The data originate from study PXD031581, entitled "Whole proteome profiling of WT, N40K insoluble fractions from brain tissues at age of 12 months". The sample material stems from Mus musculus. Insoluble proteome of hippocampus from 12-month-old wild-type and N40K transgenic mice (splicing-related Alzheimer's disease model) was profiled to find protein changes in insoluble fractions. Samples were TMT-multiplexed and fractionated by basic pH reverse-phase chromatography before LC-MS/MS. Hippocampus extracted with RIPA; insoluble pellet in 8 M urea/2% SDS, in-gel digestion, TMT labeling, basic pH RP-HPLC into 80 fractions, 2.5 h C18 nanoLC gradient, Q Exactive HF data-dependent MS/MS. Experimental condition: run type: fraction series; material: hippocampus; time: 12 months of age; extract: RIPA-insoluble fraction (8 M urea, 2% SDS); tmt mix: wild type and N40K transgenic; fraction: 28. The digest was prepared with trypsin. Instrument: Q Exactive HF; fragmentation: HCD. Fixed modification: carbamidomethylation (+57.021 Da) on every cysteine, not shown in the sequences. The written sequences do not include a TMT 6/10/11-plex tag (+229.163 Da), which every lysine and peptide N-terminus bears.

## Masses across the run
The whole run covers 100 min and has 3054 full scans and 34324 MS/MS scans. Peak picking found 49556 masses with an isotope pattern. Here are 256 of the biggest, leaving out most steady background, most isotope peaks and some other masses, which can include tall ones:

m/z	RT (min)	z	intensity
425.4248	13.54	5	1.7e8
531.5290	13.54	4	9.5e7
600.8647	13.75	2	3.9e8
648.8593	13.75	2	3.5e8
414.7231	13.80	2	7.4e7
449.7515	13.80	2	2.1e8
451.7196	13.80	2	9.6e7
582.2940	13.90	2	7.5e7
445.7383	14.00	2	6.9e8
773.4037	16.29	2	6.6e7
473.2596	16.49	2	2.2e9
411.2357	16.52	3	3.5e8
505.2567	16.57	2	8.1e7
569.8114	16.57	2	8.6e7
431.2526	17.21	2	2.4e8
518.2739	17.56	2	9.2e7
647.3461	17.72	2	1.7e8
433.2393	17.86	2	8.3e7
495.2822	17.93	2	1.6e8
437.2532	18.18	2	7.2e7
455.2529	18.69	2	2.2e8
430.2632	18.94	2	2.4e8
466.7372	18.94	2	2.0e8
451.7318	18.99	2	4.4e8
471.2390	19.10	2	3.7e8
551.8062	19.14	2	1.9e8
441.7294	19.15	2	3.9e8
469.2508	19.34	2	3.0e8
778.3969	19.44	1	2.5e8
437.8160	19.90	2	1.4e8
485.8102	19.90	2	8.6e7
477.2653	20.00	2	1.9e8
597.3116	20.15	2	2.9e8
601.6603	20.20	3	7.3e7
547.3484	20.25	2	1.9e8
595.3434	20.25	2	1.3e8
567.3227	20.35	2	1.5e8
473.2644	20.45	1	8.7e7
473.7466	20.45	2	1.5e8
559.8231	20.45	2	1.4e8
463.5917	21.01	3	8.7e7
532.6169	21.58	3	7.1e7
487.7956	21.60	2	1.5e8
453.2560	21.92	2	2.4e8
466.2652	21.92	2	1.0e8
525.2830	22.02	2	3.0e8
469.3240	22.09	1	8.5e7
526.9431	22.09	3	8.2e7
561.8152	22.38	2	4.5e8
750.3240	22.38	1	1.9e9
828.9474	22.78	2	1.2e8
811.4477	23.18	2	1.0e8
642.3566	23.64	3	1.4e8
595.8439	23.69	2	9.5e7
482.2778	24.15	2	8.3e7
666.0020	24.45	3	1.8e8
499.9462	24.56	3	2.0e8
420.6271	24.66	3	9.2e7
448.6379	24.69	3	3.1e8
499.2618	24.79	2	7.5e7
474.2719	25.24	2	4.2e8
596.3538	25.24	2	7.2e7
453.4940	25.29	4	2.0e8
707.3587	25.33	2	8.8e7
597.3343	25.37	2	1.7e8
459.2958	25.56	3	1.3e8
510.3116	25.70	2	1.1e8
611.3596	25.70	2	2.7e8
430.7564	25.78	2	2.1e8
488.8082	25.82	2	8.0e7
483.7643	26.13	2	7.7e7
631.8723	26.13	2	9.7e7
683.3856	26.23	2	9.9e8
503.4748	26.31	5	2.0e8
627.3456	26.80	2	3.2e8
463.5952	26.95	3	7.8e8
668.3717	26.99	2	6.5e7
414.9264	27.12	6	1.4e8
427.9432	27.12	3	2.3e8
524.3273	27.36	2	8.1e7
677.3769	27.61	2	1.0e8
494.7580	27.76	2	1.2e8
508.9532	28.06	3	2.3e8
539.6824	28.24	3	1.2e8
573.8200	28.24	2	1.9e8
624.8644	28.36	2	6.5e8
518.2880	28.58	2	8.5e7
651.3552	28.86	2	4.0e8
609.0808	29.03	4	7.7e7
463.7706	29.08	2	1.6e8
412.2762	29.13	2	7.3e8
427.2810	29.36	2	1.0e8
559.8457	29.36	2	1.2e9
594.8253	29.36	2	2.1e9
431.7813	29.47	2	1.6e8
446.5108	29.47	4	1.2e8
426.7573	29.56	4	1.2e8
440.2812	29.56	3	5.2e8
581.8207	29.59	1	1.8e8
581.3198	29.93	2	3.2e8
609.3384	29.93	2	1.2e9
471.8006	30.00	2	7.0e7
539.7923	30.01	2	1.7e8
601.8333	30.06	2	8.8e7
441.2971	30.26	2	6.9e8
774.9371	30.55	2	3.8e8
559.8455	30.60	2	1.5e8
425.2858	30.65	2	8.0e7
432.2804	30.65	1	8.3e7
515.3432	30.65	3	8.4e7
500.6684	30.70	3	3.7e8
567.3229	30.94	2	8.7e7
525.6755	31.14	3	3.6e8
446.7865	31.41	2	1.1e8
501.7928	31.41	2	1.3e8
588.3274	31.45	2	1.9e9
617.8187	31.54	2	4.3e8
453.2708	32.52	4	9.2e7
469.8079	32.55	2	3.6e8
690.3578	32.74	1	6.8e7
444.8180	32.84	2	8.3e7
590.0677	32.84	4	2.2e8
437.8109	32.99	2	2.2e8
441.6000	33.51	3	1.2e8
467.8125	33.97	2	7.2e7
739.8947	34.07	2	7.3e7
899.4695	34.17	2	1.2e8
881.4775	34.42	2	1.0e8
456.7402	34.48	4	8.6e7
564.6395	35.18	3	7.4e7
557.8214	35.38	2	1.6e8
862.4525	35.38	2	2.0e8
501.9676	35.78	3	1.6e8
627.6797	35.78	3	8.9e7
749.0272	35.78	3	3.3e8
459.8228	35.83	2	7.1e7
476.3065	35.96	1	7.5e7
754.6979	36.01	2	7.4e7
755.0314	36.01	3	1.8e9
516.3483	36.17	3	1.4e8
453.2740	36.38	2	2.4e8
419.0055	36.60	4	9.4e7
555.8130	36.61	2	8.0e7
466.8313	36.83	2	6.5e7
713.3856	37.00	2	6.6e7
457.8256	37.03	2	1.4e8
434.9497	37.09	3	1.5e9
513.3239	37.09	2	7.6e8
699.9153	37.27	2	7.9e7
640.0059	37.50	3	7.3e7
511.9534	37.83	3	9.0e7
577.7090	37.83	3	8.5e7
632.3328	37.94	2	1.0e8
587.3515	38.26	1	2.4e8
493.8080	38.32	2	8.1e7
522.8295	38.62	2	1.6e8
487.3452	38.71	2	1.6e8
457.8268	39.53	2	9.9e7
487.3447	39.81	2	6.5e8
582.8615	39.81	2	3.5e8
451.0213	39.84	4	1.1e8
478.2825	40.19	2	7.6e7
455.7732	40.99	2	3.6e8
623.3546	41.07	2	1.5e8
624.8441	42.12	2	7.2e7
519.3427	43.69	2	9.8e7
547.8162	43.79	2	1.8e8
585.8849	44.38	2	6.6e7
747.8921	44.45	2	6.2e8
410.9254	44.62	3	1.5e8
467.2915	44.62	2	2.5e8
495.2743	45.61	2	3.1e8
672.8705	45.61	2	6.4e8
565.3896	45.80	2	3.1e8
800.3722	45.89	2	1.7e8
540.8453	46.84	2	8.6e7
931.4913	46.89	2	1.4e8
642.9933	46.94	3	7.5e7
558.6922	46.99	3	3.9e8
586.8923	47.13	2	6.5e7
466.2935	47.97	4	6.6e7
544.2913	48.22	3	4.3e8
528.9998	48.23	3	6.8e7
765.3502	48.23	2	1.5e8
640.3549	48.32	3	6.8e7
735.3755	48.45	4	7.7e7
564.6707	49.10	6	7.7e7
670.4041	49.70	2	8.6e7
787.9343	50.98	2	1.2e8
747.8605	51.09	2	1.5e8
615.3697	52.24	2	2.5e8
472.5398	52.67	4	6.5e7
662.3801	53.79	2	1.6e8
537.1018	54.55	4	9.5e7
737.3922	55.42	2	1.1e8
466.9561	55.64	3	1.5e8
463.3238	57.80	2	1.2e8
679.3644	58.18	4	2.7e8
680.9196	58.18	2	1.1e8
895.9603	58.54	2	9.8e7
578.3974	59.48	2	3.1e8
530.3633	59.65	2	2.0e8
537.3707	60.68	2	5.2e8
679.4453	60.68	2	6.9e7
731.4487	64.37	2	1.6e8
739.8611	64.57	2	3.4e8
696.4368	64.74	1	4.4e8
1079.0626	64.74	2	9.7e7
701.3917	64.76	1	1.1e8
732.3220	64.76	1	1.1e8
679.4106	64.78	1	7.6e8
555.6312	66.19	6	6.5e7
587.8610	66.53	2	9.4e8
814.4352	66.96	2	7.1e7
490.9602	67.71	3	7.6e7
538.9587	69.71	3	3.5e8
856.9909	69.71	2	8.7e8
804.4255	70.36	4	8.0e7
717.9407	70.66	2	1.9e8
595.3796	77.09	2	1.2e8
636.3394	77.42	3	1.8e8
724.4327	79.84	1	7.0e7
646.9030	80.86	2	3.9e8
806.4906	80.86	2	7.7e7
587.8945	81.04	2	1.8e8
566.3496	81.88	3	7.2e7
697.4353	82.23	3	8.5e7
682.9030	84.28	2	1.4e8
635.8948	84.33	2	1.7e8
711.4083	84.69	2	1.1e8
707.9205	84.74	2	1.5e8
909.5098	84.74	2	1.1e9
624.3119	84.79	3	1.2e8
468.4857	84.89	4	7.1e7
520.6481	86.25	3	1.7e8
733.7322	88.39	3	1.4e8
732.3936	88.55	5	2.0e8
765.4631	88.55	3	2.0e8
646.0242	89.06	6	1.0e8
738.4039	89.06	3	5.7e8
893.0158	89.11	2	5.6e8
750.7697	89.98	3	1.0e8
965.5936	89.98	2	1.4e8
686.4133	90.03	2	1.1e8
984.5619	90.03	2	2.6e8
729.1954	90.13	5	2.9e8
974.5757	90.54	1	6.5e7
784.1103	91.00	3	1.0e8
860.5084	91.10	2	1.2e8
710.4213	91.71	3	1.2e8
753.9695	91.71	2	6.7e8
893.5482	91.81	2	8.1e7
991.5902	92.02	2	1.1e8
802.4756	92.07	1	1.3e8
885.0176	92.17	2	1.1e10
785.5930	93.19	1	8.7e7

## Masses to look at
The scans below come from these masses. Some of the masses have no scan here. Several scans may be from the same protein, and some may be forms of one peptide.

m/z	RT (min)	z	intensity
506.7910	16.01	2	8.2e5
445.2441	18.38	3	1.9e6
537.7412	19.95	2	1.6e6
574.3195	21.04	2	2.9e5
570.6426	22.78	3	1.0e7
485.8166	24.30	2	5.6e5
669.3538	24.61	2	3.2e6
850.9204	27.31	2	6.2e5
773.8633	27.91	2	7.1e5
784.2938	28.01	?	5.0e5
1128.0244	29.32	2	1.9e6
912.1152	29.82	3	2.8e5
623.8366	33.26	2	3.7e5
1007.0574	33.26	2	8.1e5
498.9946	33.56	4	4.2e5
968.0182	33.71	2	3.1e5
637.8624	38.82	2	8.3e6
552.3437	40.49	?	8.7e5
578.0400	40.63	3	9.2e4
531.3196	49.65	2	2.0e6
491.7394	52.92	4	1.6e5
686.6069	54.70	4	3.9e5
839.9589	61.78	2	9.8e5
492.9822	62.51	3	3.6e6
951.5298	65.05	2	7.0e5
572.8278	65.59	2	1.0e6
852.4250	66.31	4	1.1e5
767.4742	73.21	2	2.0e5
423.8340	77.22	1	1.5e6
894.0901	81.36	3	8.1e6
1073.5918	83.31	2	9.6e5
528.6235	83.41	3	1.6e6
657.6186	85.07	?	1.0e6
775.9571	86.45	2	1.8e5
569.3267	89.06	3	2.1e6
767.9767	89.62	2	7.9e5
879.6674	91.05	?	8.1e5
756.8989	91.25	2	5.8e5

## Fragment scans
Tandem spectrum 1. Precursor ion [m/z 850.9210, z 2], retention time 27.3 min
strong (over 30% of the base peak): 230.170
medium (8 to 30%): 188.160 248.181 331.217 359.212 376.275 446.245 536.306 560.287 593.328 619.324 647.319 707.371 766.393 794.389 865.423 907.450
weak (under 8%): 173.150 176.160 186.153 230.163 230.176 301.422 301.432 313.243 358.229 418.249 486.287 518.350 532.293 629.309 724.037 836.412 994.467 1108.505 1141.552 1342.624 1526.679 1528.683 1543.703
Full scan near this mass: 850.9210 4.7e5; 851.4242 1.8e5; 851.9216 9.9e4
Best match: ESNSFAENGCK
Probability correct: 99%
Protein: Lathosterol oxidase (Sc5d, O88822)
Fragment assignments: 376.28 y1, 536.31 y2, 593.33 y3, 707.37 y4, 836.41 y5, 907.45 y6, 1141.55 y8, 1342.62 y10, 359.21 b1, 446.25 b2, 560.29 b3, 647.32 b4, 794.39 b5, 865.42 b6, 994.47 b7, 1108.51 b8, 629.31 b4-H2O, 331.22 a1, 418.25 a2, 532.29 a3, 619.32 a4, 766.39 a5, 230.17 intact tag

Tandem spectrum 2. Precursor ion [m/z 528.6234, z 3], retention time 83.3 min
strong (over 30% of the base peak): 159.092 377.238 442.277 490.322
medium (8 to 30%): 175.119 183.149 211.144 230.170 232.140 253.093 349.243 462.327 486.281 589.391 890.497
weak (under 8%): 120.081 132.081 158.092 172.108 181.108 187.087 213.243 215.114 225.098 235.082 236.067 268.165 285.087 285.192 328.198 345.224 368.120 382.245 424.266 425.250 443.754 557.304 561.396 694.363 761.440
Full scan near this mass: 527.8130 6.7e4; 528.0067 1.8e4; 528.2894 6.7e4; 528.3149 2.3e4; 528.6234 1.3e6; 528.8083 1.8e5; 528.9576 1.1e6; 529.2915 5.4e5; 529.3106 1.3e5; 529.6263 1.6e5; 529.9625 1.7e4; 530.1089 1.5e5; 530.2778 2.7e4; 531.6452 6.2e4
Best match: FLVWDHDPIGR
Probability correct: 99%
Protein: 1-phosphatidylinositol 4,5-bisphosphate phosphodiesterase eta-2 (Plch2, A2AP18) (or a close relative)
Fragment assignments: 175.12 y1, 232.14 y2, 345.22 y3, 442.28 y4, 557.30 y5, 694.36 y6, 377.24 b1, 490.32 b2, 589.39 b3, 890.50 b5, 158.09 y1-NH3, 215.11 y2-NH3, 328.20 y3-NH3, 424.27 y4-H2O, 425.25 y4-NH3, 349.24 a1, 462.33 a2, 561.40 a3, 183.15 int(PI-CO), 211.14 int(PI), 225.10 int(DH-CO), 253.09 int(DH), 268.17 int(PIG), 368.12 int(DHD), 120.08 Imm-F, 159.09 Imm-W, 230.17 intact tag

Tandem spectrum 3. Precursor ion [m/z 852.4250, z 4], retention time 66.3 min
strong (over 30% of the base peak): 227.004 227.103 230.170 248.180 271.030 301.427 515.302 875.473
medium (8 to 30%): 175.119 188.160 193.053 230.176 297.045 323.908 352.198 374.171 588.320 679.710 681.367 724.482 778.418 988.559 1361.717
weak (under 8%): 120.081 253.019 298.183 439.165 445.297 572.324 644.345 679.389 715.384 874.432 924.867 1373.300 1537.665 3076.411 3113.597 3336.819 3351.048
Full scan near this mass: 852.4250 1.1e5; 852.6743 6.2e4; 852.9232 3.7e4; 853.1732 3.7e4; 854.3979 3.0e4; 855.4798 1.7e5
Best match: VADEALKGDDCDCHPEFLPPPSQPPR isolated at M+1
Probability correct: 90%
Protein: E3 ubiquitin-protein ligase TTC3 (Ttc3, O88196)
Fragment assignments: 175.12 y1, 681.37 y6, 778.42 y7, 875.47 y8, 988.56 y9, 1361.72 y12, 515.30 b3, 644.35 b4, 715.38 b5, 679.39 b9(2+), 874.43 b12(2+), 352.20 y3-NH3, 374.17 int(PEF), 120.08 Imm-F, 230.17 intact tag

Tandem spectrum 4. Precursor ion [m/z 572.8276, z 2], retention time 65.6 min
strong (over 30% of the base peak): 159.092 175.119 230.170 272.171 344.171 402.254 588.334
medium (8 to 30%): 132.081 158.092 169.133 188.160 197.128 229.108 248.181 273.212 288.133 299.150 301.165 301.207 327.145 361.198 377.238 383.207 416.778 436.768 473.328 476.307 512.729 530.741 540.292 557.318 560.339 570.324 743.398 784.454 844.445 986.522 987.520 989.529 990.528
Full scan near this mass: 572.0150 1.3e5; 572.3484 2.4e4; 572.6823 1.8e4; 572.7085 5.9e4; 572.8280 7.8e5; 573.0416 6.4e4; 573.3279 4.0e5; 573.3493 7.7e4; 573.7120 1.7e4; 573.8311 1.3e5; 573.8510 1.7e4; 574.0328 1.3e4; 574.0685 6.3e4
Best match: ATWPVWR
Probability correct: 99%
Protein: Unconventional myosin-Ie (Myo1e, E9Q634)
Fragment assignments: 175.12 y1, 361.20 y2, 557.32 y4, 743.40 y5, 844.45 y6, 301.21 b1, 402.25 b2, 588.33 b3, 784.45 b5, 158.09 y1-NH3, 344.17 y2-NH3, 540.29 y4-NH3, 570.32 b3-H2O, 273.21 a1, 560.34 a3, 169.13 int(PV-CO), 197.13 int(PV), 288.13 int(TW), 383.21 int(WPV), 159.09 Imm-W, 230.17 intact tag

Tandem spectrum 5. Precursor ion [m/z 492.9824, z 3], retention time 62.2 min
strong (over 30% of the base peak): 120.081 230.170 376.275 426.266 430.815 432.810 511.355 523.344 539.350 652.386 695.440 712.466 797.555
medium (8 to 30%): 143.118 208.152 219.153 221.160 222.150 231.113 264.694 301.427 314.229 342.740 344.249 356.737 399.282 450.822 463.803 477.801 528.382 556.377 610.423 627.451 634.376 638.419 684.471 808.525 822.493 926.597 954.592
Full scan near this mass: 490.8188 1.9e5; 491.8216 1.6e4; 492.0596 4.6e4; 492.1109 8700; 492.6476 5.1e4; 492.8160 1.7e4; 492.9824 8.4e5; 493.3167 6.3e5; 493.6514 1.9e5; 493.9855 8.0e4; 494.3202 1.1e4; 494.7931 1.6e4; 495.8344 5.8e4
Best match: RGLVGIEFK
Probability correct: 99%
Protein: Desmoplakin (Dsp, E9Q557)
Fragment assignments: 376.28 y1, 523.34 y2, 652.39 y3, 822.49 y5, 222.15 b2(2+), 556.38 b3, 712.47 b5, 356.74 b5(2+), 954.59 b7, 477.80 b7(2+), 634.38 y3-H2O, 426.27 b2-NH3, 539.35 b3-NH3, 638.42 b4-NH3, 695.44 b5-NH3, 808.53 b6-NH3, 528.38 a3, 684.47 a5, 926.60 a7, 120.08 Imm-F, 230.17 intact tag

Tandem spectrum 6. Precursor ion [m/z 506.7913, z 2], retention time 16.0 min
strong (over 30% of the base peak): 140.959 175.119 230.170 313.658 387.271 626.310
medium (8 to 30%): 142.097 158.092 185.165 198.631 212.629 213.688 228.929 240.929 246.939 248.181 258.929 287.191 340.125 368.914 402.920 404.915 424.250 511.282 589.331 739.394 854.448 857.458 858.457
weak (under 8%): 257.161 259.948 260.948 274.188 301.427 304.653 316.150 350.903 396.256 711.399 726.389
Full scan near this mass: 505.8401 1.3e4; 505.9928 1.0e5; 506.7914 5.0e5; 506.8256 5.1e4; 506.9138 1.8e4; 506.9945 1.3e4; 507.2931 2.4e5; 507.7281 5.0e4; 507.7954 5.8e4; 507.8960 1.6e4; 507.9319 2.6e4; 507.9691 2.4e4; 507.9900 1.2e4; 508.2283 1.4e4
Best match: GHSDLVR
Probability correct: 99%
Protein: Ribosome biogenesis protein BOP1 (Bop1, P97452)
Fragment assignments: 175.12 y1, 274.19 y2, 387.27 y3, 589.33 y5, 726.39 y6, 287.19 b1, 424.25 b2, 511.28 b3, 626.31 b4, 313.66 b4(2+), 739.39 b5, 158.09 y1-NH3, 257.16 y2-NH3, 304.65 b4-H2O(2+), 396.26 a2, 711.40 a5, 316.15 int(SDL), 340.13 int(HSD), 230.17 intact tag

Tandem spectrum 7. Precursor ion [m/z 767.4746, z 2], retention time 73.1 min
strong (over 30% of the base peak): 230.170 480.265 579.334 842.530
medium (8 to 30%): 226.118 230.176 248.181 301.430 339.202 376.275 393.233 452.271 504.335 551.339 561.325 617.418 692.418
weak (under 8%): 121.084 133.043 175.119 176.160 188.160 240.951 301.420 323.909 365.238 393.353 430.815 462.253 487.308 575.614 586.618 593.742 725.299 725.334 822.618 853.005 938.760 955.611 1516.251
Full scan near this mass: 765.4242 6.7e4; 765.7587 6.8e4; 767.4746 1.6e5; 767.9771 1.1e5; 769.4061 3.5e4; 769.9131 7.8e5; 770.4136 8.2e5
Best match: YSVIPQIQK
Probability correct: 99%
Protein: F-box only protein 4 (Fbxo4, Q8CHQ0)
Fragment assignments: 376.28 y1, 504.34 y2, 617.42 y3, 842.53 y5, 955.61 y6, 393.23 b1, 480.27 b2, 579.33 b3, 692.42 b4, 487.31 y2-NH3, 462.25 b2-H2O, 561.33 b3-H2O, 365.24 a1, 452.27 a2, 551.34 a3, 226.12 int(PQ), 339.20 int(IPQ), 230.17 intact tag

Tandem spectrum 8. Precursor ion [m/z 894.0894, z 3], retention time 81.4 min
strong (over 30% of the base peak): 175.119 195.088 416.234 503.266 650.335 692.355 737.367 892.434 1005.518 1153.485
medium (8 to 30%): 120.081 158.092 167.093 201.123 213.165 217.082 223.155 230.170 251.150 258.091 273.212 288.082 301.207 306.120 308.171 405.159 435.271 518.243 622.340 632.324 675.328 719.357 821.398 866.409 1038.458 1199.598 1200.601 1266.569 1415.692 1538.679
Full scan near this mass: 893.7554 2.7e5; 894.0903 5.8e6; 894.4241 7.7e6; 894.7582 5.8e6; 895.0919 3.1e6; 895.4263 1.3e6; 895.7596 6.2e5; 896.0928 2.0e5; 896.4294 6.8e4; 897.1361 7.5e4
Best match: ADSFSEGDDLSQGHLAEPCFLR
Probability correct: 99%
Protein: Brain-enriched guanylate kinase-associated protein (Begain, Q68EF6)
Fragment assignments: 175.12 y1, 435.27 y3, 692.36 y5, 821.40 y6, 892.43 y7, 1005.52 y8, 1199.60 y10, 301.21 b1, 416.23 b2, 503.27 b3, 650.34 b4, 737.37 b5, 866.41 b6, 1038.46 b8, 1153.49 b9, 1266.57 b10, 1538.68 b13, 158.09 y1-NH3, 675.33 y5-NH3, 632.32 b4-H2O, 719.36 b5-H2O, 273.21 a1, 622.34 a4, 167.09 int(GH-CO), 195.09 int(GH), 201.12 int(LS), 217.08 int(SE), 223.16 int(HL-CO), 251.15 int(HL), 258.09 int(PC), 288.08 int(GDD), 308.17 int(GHL), 405.16 int(PCF), 518.24 int(PCFL), 120.08 Imm-F, 230.17 intact tag, 1200.60 y10 M+1

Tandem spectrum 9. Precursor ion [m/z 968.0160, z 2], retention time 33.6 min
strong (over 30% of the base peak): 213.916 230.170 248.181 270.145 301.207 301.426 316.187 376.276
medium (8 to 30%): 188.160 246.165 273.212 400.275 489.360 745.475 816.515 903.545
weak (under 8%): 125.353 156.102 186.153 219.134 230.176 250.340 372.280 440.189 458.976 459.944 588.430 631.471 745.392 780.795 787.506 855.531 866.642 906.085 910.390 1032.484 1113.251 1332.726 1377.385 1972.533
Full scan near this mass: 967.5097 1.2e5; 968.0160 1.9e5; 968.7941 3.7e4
Best match: AVSEEGNDSAGGAALK isolated at M+1
Probability correct: 95%
Alternatives: AVSEEGN(+0.98)DSAGGAALK (5%)
Deamidation and a 13C precursor both add about 1 Da.
Protein: Phosphodiesterase (Pde4d, E9PVU7)
Fragment assignments, assuming the first: 376.28 y1, 489.36 y2, 745.48 y6, 816.52 y7, 903.55 y8, 301.21 b1, 400.28 b2, 745.39 b5, 273.21 a1, 372.28 a2, 230.17 intact tag

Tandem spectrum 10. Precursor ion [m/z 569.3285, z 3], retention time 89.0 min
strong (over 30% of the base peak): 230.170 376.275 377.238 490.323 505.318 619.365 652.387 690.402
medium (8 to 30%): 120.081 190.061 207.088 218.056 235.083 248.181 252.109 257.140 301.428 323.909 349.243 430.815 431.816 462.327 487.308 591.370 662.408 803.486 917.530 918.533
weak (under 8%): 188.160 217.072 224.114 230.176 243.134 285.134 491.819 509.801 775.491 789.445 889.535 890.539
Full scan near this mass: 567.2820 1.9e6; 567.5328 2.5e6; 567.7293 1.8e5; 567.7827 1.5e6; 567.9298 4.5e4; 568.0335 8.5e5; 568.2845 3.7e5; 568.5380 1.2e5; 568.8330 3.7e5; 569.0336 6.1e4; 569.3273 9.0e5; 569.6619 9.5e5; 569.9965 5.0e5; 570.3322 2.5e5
Best match: FLEALNHFEK
Probability correct: 99%
Protein: E3 ubiquitin-protein ligase TTC3 (Ttc3, O88196)
Fragment assignments: 376.28 y1, 505.32 y2, 652.39 y3, 789.45 y4, 377.24 b1, 490.32 b2, 619.37 b3, 690.40 b4, 803.49 b5, 917.53 b6, 487.31 y2-H2O, 349.24 a1, 462.33 a2, 591.37 a3, 662.41 a4, 775.49 a5, 889.54 a6, 224.11 int(NH-CO), 243.13 int(LE), 252.11 int(NH), 257.14 int(HF-CO), 285.13 int(HF), 120.08 Imm-F, 230.17 intact tag, 918.53 b6 M+1

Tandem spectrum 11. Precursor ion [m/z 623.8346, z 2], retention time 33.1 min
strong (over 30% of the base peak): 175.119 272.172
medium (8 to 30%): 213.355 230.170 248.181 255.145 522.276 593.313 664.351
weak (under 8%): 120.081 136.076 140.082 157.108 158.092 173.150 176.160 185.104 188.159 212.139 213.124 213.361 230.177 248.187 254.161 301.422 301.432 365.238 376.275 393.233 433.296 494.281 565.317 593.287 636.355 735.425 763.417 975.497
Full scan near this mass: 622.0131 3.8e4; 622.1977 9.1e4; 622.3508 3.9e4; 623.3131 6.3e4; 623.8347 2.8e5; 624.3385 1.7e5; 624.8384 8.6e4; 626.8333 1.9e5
Best match: YEAAVPDPR
Probability correct: 99%
Protein: Beta-1,4-glucuronyltransferase 1 (B4gat1, Q8BWP8)
Fragment assignments: 175.12 y1, 272.17 y2, 393.23 b1, 522.28 b2, 593.31 b3, 664.35 b4, 763.42 b5, 975.50 b7, 157.11 y1-H2O, 158.09 y1-NH3, 254.16 y2-H2O, 255.15 y2-NH3, 365.24 a1, 494.28 a2, 565.32 a3, 636.36 a4, 735.43 a5, 136.08 Imm-Y, 230.17 intact tag

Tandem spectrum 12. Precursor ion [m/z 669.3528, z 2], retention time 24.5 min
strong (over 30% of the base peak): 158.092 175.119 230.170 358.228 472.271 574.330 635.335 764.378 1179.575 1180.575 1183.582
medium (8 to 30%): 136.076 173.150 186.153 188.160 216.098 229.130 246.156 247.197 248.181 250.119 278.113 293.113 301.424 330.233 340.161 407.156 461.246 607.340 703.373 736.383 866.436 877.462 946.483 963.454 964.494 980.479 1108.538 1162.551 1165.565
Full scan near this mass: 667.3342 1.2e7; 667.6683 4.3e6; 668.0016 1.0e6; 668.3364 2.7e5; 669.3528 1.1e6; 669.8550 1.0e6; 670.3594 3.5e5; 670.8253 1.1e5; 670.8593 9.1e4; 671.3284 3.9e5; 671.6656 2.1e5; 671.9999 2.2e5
Best match: QNYELSQAR
Probability correct: 99%
Protein: Liprin-alpha 4 (Ppfia4, B8QI36)
Fragment assignments: 175.12 y1, 246.16 y2, 461.25 y4, 574.33 y5, 703.37 y6, 866.44 y7, 980.48 y8, 358.23 b1, 472.27 b2, 635.34 b3, 764.38 b4, 877.46 b5, 964.49 b6, 158.09 y1-NH3, 229.13 y2-NH3, 963.45 y8-NH3, 946.48 b6-H2O, 330.23 a1, 607.34 a3, 736.38 a4, 216.10 int(SQ), 250.12 int(NY-CO), 278.11 int(NY), 293.11 int(YE), 407.16 int(NYE), 136.08 Imm-Y, 230.17 intact tag

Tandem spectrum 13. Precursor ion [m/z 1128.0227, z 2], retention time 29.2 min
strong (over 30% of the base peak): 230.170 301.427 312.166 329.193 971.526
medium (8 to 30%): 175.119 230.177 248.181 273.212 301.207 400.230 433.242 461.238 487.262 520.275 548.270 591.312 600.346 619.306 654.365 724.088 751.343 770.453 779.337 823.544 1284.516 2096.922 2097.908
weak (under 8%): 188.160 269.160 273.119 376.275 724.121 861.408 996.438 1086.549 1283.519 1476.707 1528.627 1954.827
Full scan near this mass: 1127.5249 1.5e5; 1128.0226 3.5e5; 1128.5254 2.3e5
Best match: ACSACSGTSGDNSAVISAPGR isolated at M+1
Probability correct: 80%
Protein: 3',5'-cyclic-AMP phosphodiesterase 4A (Pde4a, O89084), if the peptide is right
Fragment assignments: 175.12 y1, 329.19 y3, 400.23 y4, 487.26 y5, 600.35 y6, 770.45 y8, 971.53 y10, 1086.55 y11, 301.21 b1, 461.24 b2, 548.27 b3, 619.31 b4, 779.34 b5, 1283.52 b11, 312.17 y3-NH3, 273.21 a1, 433.24 a2, 520.28 a3, 591.31 a4, 751.34 a5, 273.12 int(NSA), 230.17 intact tag, 1284.52 b11 M+1

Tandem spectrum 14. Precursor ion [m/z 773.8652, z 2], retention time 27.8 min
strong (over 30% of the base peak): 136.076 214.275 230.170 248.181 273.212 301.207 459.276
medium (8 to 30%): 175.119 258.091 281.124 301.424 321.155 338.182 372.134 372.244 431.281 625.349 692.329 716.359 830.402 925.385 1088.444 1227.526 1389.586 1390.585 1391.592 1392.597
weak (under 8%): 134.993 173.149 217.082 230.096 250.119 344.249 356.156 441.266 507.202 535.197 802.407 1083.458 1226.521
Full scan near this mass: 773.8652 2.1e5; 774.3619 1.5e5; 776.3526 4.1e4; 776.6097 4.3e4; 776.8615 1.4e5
Best match: AASPCNYSERY
Probability correct: 99%
Protein: Brain-enriched guanylate kinase-associated protein (Begain, Q68EF6)
Fragment assignments: 338.18 y2, 1088.44 y8, 301.21 b1, 372.24 b2, 459.28 b3, 716.36 b5, 830.40 b6, 321.16 y2-NH3, 441.27 b3-H2O, 273.21 a1, 344.25 a2, 431.28 a3, 802.41 a6, 217.08 int(SE), 230.10 int(PC-CO), 258.09 int(PC), 372.13 int(PCN), 535.20 int(PCNY), 136.08 Imm-Y, 230.17 intact tag

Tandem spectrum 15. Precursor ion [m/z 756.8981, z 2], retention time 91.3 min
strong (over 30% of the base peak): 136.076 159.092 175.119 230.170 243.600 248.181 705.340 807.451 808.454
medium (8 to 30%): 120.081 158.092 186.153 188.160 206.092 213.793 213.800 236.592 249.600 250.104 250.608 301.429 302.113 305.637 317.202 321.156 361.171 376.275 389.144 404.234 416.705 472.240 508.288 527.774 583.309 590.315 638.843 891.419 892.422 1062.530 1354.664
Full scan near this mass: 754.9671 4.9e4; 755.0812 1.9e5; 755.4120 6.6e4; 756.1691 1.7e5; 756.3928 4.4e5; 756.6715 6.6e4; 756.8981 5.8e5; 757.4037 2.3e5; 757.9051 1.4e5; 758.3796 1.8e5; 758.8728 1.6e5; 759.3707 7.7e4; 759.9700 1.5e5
Best match: SSWDWIGLYR isolated at M+1
Probability correct: 99%
Protein: Phosphatidylinositol 4,5-bisphosphate 5-phosphatase A (Inpp5j, P59644)
Fragment assignments: 175.12 y1, 508.29 y4, 807.45 y6, 317.20 b1, 404.23 b2, 590.32 b3, 705.34 b4, 891.42 b5, 158.09 y1-NH3, 321.16 y2-NH3, 302.11 int(WD), 389.14 int(SWD), 136.08 Imm-Y, 159.09 Imm-W, 230.17 intact tag, 808.45 y6 M+1, 892.42 b5 M+1

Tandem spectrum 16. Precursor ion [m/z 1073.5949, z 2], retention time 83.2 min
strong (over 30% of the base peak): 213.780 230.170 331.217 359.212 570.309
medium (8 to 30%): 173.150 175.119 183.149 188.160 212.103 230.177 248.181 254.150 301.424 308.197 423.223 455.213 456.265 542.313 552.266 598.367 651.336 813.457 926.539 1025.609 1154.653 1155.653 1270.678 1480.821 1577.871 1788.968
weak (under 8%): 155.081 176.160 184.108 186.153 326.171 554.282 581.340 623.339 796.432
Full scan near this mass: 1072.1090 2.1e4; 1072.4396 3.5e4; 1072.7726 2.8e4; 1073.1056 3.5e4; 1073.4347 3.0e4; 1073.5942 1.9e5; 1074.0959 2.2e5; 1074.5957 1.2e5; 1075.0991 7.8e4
Best match: EPNPPIDEVINTPGVVAR
Probability correct: 99%
Protein: Importin subunit alpha-5 (Kpna1, Q60960)
Fragment assignments: 175.12 y1, 598.37 y6, 813.46 y8, 926.54 y9, 1025.61 y10, 1154.65 y11, 359.21 b1, 456.27 b2, 570.31 b3, 581.34 y6-NH3, 796.43 y8-NH3, 331.22 a1, 542.31 a3, 155.08 int(PG), 184.11 int(PN-CO), 212.10 int(PN), 254.15 int(PGV), 308.20 int(PPI), 326.17 int(PID), 423.22 int(PPID), 455.21 int(PIDE), 552.27 int(PPIDE), 554.28 int(PIDEV), 651.34 int(PPIDEV), 230.17 intact tag, 1155.65 y11 M+1

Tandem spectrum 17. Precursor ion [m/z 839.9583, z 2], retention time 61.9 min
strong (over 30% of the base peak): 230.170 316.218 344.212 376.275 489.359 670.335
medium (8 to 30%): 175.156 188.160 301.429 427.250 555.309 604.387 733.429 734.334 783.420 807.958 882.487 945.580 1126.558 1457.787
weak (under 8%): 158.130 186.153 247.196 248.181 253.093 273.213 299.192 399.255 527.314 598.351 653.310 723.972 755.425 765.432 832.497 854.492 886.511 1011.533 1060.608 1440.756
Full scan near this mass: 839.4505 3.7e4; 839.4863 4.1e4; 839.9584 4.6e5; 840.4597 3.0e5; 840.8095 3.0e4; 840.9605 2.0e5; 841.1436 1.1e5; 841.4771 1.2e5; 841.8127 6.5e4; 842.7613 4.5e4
Best match: NM(+15.99)QDLVEDLK
Probability correct: 99%
Protein: Keratin, type II cytoskeletal 6B (KRT6B, P04259, Homo sapiens) (or a close relative), a common contaminant
Fragment assignments: 376.28 y1, 489.36 y2, 604.39 y3, 733.43 y4, 832.50 y5, 945.58 y6, 1060.61 y7, 344.21 b1, 734.33 b4, 427.25 b2-CH4SO, 555.31 b3-CH4SO, 670.34 b4-CH4SO, 783.42 b5-CH4SO, 882.49 b6-CH4SO, 1011.53 b7-CH4SO, 1126.56 b8-CH4SO, 316.22 a1, 807.96 p-CH4SO(2+), 230.17 intact tag

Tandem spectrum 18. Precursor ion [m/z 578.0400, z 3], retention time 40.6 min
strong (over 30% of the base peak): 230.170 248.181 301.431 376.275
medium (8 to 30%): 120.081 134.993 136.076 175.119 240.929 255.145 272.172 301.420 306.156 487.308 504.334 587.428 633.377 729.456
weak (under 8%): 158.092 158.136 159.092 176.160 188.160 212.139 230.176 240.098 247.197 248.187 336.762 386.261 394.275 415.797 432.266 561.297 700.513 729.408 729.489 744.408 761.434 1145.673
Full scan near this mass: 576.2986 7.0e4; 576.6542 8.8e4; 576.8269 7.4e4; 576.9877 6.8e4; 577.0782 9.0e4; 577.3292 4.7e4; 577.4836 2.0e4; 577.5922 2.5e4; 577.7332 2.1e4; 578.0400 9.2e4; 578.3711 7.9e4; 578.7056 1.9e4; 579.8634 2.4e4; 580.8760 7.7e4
Best match: KLSALQEQK
Probability correct: 99%
Protein: Brain-enriched guanylate kinase-associated protein (Begain, Q68EF6)
Fragment assignments: 376.28 y1, 504.33 y2, 633.38 y3, 761.43 y4, 1145.67 y8, 587.43 b1, 700.51 b2, 394.28 b3(2+), 487.31 y2-NH3, 744.41 y4-NH3, 230.17 intact tag

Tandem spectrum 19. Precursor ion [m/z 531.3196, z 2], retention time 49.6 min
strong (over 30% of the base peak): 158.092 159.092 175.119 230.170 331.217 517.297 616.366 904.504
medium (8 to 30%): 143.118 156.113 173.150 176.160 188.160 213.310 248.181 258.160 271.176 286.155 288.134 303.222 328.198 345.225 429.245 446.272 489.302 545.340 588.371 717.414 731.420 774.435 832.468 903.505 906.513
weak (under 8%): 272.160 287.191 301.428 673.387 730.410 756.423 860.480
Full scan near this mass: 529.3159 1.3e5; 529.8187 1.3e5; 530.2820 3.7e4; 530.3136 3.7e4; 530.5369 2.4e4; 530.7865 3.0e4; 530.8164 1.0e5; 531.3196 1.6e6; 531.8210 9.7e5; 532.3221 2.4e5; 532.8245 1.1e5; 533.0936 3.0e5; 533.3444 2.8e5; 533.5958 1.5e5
Best match: TWVTGLR
Probability correct: 99%
Protein: 1-phosphatidylinositol 4,5-bisphosphate phosphodiesterase eta-2 (Plch2, A2AP18)
Fragment assignments: 175.12 y1, 345.23 y3, 446.27 y4, 545.34 y5, 731.42 y6, 331.22 b1, 517.30 b2, 616.37 b3, 717.41 b4, 774.44 b5, 158.09 y1-NH3, 271.18 y2-NH3, 328.20 y3-NH3, 429.25 y4-NH3, 756.42 b5-H2O, 303.22 a1, 489.30 a2, 588.37 a3, 258.16 int(WV-CO), 272.16 int(TGL), 286.16 int(WV), 159.09 Imm-W, 230.17 intact tag

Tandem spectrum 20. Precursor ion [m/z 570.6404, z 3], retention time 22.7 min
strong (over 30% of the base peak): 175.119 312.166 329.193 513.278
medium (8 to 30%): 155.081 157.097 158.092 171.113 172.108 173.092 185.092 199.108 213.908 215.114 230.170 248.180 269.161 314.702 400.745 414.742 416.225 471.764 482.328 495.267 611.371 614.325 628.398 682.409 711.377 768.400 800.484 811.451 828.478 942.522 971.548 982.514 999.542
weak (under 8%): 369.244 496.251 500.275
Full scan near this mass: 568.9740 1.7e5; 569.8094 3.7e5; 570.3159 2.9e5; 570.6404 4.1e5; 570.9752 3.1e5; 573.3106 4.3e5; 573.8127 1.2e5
Best match: RLEAENGPTPSPGR
Probability correct: 90%
Protein: 3',5'-cyclic-AMP phosphodiesterase 4A (Pde4a, O89084)
Fragment assignments: 175.12 y1, 329.19 y3, 416.23 y4, 513.28 y5, 614.33 y6, 711.38 y7, 768.40 y8, 628.40 b3, 314.70 b3(2+), 828.48 b5, 414.74 b5(2+), 942.52 b6, 471.76 b6(2+), 999.54 b7, 500.28 b7(2+), 158.09 y1-NH3, 215.11 y2-NH3, 312.17 y3-NH3, 495.27 y5-H2O, 496.25 y5-NH3, 482.33 b2-NH3, 611.37 b3-NH3, 682.41 b4-NH3, 811.45 b5-NH3, 982.51 b7-NH3, 800.48 a5, 971.55 a7, 155.08 int(GP), 157.10 int(PS-CO), 171.11 int(PT-CO), 185.09 int(PS), 199.11 int(PT), 230.17 intact tag

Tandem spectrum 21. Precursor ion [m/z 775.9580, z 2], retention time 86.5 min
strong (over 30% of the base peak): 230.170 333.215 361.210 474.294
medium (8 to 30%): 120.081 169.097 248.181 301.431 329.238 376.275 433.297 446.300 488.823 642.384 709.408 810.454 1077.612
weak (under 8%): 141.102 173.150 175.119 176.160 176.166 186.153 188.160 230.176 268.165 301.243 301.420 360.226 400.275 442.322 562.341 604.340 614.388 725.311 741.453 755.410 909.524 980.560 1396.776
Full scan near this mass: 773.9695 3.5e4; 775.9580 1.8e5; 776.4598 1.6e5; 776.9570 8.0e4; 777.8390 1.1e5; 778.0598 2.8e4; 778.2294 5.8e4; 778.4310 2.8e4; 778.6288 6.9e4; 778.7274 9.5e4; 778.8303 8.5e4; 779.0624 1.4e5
Best match: MLPAVTFEGK
Probability correct: 99%
Protein: UDP-N-acetylhexosamine pyrophosphorylase-like protein 1 (Uap1l1, Q3TW96)
Fragment assignments: 376.28 y1, 433.30 y2, 562.34 y3, 709.41 y4, 810.45 y5, 909.52 y6, 980.56 y7, 1077.61 y8, 361.21 b1, 474.29 b2, 642.38 b4, 741.45 b5, 333.22 a1, 446.30 a2, 614.39 a4, 141.10 int(PA-CO), 169.10 int(PA), 268.17 int(PAV), 120.08 Imm-F, 230.17 intact tag

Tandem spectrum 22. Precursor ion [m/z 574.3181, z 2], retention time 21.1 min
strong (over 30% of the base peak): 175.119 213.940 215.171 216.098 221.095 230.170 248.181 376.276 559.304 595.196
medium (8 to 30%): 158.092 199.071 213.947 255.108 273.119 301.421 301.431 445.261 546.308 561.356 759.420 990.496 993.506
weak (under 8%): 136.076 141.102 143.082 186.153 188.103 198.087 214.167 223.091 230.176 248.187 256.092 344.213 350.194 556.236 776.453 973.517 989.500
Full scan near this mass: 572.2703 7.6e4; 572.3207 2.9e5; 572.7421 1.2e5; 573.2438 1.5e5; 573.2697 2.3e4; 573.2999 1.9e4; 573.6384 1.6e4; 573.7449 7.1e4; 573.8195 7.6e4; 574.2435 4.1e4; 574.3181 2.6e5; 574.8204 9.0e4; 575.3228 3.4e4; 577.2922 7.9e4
Best match: GGSQLSVDR
Probability correct: 98%
Protein: Peroxidasin homolog (Pxdn, Q3UQ28)
Fragment assignments: 175.12 y1, 344.21 b2, 559.30 b4, 759.42 b6, 973.52 b8, 158.09 y1-NH3, 273.12 y2-NH3, 350.19 y6-H2O(2+), 230.17 intact tag

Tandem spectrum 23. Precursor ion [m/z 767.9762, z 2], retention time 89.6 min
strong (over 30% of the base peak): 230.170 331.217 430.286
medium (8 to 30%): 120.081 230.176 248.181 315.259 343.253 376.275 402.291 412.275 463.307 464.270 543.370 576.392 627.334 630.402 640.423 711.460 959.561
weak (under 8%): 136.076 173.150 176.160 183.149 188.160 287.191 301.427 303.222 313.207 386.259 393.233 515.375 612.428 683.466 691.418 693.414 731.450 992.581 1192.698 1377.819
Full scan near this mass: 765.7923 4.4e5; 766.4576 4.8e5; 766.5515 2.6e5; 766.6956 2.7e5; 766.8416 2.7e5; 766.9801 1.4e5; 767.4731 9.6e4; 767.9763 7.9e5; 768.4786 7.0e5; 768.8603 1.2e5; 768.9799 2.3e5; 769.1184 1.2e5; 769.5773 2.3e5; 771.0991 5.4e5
Best match: ISLSTLDLSK
Probability correct: 99%
Protein: Ubiquinone biosynthesis protein COQ4 homolog, mitochondrial (Coq4, Q8BGB8)
Fragment assignments: 376.28 y1, 463.31 y2, 576.39 y3, 691.42 y4, 992.58 y7, 1192.70 y9, 343.25 b1, 430.29 b2, 543.37 b3, 630.40 b4, 731.45 b5, 959.56 b7, 412.28 b2-H2O, 315.26 a1, 402.29 a2, 515.38 a3, 230.17 intact tag

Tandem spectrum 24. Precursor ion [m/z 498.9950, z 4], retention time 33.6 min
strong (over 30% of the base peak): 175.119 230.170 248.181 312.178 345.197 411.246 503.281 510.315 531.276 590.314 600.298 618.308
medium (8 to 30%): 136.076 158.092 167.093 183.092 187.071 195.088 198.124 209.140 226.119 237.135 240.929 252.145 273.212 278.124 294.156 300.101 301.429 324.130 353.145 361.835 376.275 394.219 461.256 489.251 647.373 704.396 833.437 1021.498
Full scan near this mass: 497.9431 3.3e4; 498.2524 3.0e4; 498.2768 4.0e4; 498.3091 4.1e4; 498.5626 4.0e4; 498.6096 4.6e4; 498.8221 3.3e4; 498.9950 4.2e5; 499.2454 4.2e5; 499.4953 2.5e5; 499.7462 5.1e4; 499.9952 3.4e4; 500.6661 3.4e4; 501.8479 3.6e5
Best match: DWSPQEGMEGHVVHR
Probability correct: 99%
Protein: Pecanex-like protein 1 (Pcnx1, Q9QYC1)
Fragment assignments: 175.12 y1, 312.18 y2, 411.25 y3, 510.32 y4, 647.37 y5, 704.40 y6, 833.44 y7, 1021.50 y9, 345.20 b1, 531.28 b2, 618.31 b3, 158.09 y1-NH3, 394.22 y3-NH3, 600.30 b3-H2O, 503.28 a2, 590.31 a3, 167.09 int(GH-CO), 187.07 int(EG), 195.09 int(GH), 198.12 int(PQ-CO), 209.14 int(HV-CO), 226.12 int(PQ), 237.14 int(HV), 294.16 int(GHV), 324.13 int(EGH), 230.17 intact tag

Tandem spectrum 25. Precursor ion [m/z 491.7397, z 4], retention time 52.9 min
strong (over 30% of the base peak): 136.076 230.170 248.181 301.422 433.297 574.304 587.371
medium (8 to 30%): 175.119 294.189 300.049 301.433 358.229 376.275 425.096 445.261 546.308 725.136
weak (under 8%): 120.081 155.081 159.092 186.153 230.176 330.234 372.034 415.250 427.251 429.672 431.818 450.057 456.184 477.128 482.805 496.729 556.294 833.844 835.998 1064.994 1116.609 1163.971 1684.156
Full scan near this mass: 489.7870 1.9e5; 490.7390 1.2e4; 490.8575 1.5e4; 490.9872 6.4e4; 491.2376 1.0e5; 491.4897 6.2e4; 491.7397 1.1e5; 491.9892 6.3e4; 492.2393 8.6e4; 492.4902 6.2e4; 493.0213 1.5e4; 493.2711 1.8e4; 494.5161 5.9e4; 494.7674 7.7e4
Best match: no peptide assigned

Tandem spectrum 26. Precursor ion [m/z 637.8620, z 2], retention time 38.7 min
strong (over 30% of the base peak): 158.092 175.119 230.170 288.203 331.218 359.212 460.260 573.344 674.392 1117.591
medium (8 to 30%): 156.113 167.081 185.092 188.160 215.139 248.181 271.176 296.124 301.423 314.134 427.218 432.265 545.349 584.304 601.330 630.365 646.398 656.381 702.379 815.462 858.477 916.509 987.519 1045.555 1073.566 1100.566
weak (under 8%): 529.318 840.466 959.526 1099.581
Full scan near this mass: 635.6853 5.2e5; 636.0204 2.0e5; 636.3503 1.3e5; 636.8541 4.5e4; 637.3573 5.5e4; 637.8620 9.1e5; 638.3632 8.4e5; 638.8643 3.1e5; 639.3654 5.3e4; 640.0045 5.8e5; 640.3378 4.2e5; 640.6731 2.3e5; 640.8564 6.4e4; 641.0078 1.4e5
Best match: ETLTP(+15.99)AELR
Probability correct: 75%
Protein: Protein S100-A14 (S100a14, Q9D2Q8), if the peptide is right
Fragment assignments: 175.12 y1, 288.20 y2, 601.33 y5, 702.38 y6, 815.46 y7, 916.51 y8, 359.21 b1, 460.26 b2, 573.34 b3, 674.39 b4, 858.48 b6, 987.52 b7, 158.09 y1-NH3, 271.18 y2-NH3, 584.30 y5-NH3, 656.38 b4-H2O, 840.47 b6-H2O, 331.22 a1, 432.27 a2, 545.35 a3, 646.40 a4, 959.53 a7, 185.09 int(P(+15.99)A), 215.14 int(TL), 296.12 int(P(+15.99)AE-H2O), 314.13 int(P(+15.99)AE), 427.22 int(P(+15.99)AEL), 230.17 intact tag

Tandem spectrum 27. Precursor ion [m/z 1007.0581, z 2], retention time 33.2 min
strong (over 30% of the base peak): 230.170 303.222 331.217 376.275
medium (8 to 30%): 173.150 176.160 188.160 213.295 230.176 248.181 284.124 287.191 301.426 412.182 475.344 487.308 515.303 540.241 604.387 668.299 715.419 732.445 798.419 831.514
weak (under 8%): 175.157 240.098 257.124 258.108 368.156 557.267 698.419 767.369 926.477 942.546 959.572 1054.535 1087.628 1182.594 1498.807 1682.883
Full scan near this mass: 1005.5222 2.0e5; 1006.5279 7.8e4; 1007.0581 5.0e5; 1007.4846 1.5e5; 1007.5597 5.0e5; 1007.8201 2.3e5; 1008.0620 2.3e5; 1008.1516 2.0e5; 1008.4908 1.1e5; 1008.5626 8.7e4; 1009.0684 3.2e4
Best match: TPSPGEQQQVQEVK
Probability correct: 99%
Protein: Small membrane A-kinase anchor protein (Q9CPS8)
Fragment assignments: 376.28 y1, 475.34 y2, 604.39 y3, 732.45 y4, 831.51 y5, 959.57 y6, 1087.63 y7, 1498.81 y11, 1682.88 y13, 331.22 b1, 515.30 b3, 798.42 b6, 926.48 b7, 1054.54 b8, 1182.59 b9, 715.42 y4-NH3, 942.55 y6-NH3, 303.22 a1, 487.31 a3, 240.10 int(EQ-H2O), 257.12 int(QQ), 258.11 int(EQ), 284.12 int(PGE), 412.18 int(PGEQ), 540.24 int(PGEQQ), 668.30 int(PGEQQQ), 230.17 intact tag

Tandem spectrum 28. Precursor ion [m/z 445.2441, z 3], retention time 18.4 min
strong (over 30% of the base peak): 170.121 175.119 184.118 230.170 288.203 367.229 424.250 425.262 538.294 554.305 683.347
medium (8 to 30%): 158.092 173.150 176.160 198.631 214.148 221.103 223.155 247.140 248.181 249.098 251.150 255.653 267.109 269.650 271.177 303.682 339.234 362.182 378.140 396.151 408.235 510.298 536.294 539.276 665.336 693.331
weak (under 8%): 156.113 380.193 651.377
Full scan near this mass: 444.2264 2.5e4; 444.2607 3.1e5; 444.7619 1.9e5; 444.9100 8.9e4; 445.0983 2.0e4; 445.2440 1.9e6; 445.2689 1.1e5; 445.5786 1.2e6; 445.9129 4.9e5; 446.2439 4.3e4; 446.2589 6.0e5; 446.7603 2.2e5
Best match: HGNIEEHLR
Probability correct: 99%
Protein: Liprin-alpha 4 (Ppfia4, B8QI36)
Fragment assignments: 175.12 y1, 288.20 y2, 425.26 y3, 554.31 y4, 683.35 y5, 367.23 b1, 184.12 b1(2+), 424.25 b2, 538.29 b3, 269.65 b3(2+), 651.38 b4, 158.09 y1-NH3, 271.18 y2-NH3, 408.24 y3-NH3, 536.29 y4-H2O, 665.34 y5-H2O, 339.23 a1, 510.30 a3, 223.16 int(HL-CO), 249.10 int(EH-H2O), 251.15 int(HL), 267.11 int(EH), 362.18 int(EHL-H2O), 378.14 int(EEH-H2O), 380.19 int(EHL), 396.15 int(EEH), 230.17 intact tag

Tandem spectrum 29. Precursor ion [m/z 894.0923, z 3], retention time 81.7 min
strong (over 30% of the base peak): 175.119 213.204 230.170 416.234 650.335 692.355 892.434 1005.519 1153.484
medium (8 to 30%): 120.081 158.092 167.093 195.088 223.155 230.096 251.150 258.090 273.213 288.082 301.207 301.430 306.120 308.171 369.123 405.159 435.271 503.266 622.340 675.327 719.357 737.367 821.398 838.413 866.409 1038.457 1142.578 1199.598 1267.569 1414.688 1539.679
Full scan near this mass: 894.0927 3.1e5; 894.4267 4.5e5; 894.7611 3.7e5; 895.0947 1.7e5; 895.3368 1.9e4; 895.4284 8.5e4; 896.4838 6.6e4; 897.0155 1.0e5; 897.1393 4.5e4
The same precursor as scan 8 and at about the same time. Shared peaks include scan 8's b9, y1, y3, y5, y6, y7, y8 and y10.
Best match: ADSFSEGDDLSQGHLAEPCFLR
Probability correct: 99%
Protein: Brain-enriched guanylate kinase-associated protein (Begain, Q68EF6)
Fragment assignments: 175.12 y1, 435.27 y3, 692.36 y5, 821.40 y6, 892.43 y7, 1005.52 y8, 1142.58 y9, 1199.60 y10, 1414.69 y12, 301.21 b1, 416.23 b2, 503.27 b3, 650.34 b4, 737.37 b5, 866.41 b6, 1038.46 b8, 1153.48 b9, 158.09 y1-NH3, 675.33 y5-NH3, 719.36 b5-H2O, 273.21 a1, 622.34 a4, 838.41 a6, 167.09 int(GH-CO), 195.09 int(GH), 223.16 int(HL-CO), 230.10 int(PC-CO), 251.15 int(HL), 258.09 int(PC), 288.08 int(GDD), 308.17 int(GHL), 405.16 int(PCF), 120.08 Imm-F, 230.17 intact tag

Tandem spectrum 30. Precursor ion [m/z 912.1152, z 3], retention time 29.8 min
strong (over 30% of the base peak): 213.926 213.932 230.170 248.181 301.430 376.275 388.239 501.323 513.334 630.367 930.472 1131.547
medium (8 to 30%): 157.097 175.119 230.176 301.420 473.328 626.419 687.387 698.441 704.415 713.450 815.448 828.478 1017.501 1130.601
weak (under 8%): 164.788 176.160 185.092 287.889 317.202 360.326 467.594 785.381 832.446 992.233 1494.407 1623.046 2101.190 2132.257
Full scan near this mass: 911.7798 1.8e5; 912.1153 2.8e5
Best match: SALEGQDSNPSSSNSSQDSLHK isolated at M+1
Probability correct: 80%
Alternatives: SALEGQDSNPSSSN(+0.98)SSQDSLHK (15%)
Deamidation and a 13C precursor both add about 1 Da.
Protein: Liprin-alpha 4 (Ppfia4, B8QI36)
Fragment assignments, assuming the first: 376.28 y1, 513.33 y2, 626.42 y3, 713.45 y4, 828.48 y5, 1130.60 y8, 317.20 b1, 388.24 b2, 501.32 b3, 630.37 b4, 687.39 b5, 815.45 b6, 930.47 b7, 1017.50 b8, 1131.55 b9, 473.33 a3, 157.10 int(PS-CO), 185.09 int(PS), 230.17 intact tag

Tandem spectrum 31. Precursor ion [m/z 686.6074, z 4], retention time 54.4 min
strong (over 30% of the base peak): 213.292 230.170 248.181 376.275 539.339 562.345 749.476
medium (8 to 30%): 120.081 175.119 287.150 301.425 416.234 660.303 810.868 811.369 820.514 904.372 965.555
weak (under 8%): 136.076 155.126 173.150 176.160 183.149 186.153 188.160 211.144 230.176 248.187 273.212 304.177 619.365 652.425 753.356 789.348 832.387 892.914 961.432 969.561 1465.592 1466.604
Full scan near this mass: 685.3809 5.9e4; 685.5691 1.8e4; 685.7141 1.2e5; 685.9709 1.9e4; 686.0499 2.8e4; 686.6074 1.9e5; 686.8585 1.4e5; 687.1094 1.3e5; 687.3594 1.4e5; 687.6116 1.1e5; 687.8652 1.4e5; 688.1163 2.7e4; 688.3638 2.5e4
Best match: ADEDEDKEDDFRAPLYK
Probability correct: 99%
Protein: Palmitoyltransferase ZDHHC8 (Zdhhc8, Q5Y5T5)
Fragment assignments: 376.28 y1, 539.34 y2, 652.43 y3, 749.48 y4, 820.51 y5, 562.35 y7(2+), 416.23 b2, 660.30 b4, 789.35 b5, 904.37 b6, 753.36 b9(2+), 810.87 b10(2+), 273.21 a1, 183.15 int(PL-CO), 211.14 int(PL), 304.18 int(FR), 120.08 Imm-F, 136.08 Imm-Y, 230.17 intact tag, 811.37 b10(2+) M+1

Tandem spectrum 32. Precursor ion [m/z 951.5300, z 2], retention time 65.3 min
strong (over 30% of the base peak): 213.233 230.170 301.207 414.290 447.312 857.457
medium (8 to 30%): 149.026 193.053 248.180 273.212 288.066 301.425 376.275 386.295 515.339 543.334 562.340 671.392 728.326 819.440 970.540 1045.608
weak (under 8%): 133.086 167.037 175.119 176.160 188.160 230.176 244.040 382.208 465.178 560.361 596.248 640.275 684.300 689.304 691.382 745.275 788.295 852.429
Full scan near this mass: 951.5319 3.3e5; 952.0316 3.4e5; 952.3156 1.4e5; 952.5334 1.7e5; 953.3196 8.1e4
Best match: AIEQADLLQEDAK
Probability correct: 99%
Protein: AP-1 complex subunit sigma-2 (Ap1s2, Q9DB50)
Fragment assignments: 376.28 y1, 447.31 y2, 562.34 y3, 691.38 y4, 819.44 y5, 1045.61 y7, 301.21 b1, 414.29 b2, 543.33 b3, 671.39 b4, 857.46 b6, 970.54 b7, 273.21 a1, 386.30 a2, 515.34 a3, 230.17 intact tag

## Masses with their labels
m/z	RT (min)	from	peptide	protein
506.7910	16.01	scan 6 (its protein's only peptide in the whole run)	GHSDLVR	Bop1 (rests on one peptide)
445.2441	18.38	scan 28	HGNIEEHLR	Ppfia4
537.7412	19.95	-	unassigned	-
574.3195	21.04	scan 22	GGSQLSVDR	Pxdn
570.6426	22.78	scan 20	RLEAENGPTPSPGR	Pde4a
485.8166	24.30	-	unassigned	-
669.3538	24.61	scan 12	QNYELSQAR	Ppfia4
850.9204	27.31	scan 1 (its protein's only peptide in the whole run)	ESNSFAENGCK	Sc5d (rests on one peptide)
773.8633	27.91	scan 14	AASPCNYSERY	Begain
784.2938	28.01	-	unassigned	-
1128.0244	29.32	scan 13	ACSACSGTSGDNSAVISAPGR isolated at M+1 (uncertain)	Pde4a, if the peptide is right
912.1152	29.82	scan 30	SALEGQDSNPSSSNSSQDSLHK isolated at M+1 (uncertain)	Ppfia4
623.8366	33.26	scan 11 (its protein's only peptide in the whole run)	YEAAVPDPR	B4gat1 (rests on one peptide)
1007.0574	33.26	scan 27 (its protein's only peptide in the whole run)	TPSPGEQQQVQEVK	Small membrane A-kinase anchor protein (Q9CPS8) (rests on one peptide)
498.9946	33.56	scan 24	DWSPQEGMEGHVVHR	Pcnx1
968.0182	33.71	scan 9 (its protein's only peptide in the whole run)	AVSEEGNDSAGGAALK isolated at M+1	Pde4d (rests on one peptide)
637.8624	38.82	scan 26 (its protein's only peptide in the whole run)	ETLTP(+15.99)AELR (uncertain)	S100a14, if the peptide is right (rests on one peptide)
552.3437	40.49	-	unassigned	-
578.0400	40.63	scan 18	KLSALQEQK	Begain
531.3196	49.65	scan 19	TWVTGLR	Plch2
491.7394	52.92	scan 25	unassigned	-
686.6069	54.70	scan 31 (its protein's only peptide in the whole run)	ADEDEDKEDDFRAPLYK	Zdhhc8 (rests on one peptide)
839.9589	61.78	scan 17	NM(+15.99)QDLVEDLK	KRT6B of Homo sapiens (or a close relative), a contaminant
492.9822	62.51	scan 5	RGLVGIEFK	Dsp
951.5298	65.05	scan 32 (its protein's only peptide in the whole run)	AIEQADLLQEDAK	Ap1s2 (rests on one peptide)
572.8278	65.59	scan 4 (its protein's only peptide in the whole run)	ATWPVWR	Myo1e (rests on one peptide)
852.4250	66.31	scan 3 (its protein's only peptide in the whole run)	VADEALKGDDCDCHPEFLPPPSQPPR isolated at M+1	Ttc3 (rests on one peptide)
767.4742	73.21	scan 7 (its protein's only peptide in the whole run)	YSVIPQIQK	Fbxo4 (rests on one peptide)
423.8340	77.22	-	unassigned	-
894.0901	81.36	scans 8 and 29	ADSFSEGDDLSQGHLAEPCFLR	Begain
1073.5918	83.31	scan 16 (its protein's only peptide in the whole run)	EPNPPIDEVINTPGVVAR	Kpna1 (rests on one peptide)
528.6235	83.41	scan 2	FLVWDHDPIGR	Plch2 (or a close relative)
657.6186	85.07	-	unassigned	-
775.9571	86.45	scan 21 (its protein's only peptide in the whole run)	MLPAVTFEGK	Uap1l1 (rests on one peptide)
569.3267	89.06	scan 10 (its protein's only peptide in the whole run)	FLEALNHFEK	Ttc3 (rests on one peptide)
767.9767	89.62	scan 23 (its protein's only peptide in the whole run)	ISLSTLDLSK	Coq4 (rests on one peptide)
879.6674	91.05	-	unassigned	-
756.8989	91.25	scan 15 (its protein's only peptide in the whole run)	SSWDWIGLYR isolated at M+1	Inpp5j (rests on one peptide)

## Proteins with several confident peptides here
- Scans 2 and 19: 2 peptides of 1-phosphatidylinositol 4,5-bisphosphate phosphodiesterase eta-2 (Plch2, A2AP18). These scans cover residues 219-225 and 916-926 of its 1501 residues. 1 of the peptides could also come from a close relative.
- Scans 3 and 10: 2 peptides of E3 ubiquitin-protein ligase TTC3 (Ttc3, O88196). These scans cover residues 412-437 and 592-601 of its 1979 residues.
- Scans 8, 14, 18 and 29: 3 peptides of Brain-enriched guanylate kinase-associated protein (Begain, Q68EF6). These scans cover residues 3-11, 439-449 and 481-502 of its 600 residues.
- Scans 12, 28 and 30: 3 peptides of Liprin-alpha 4 (Ppfia4, B8QI36). These scans cover residues 238-246, 385-393 and 726-747 of its 1187 residues.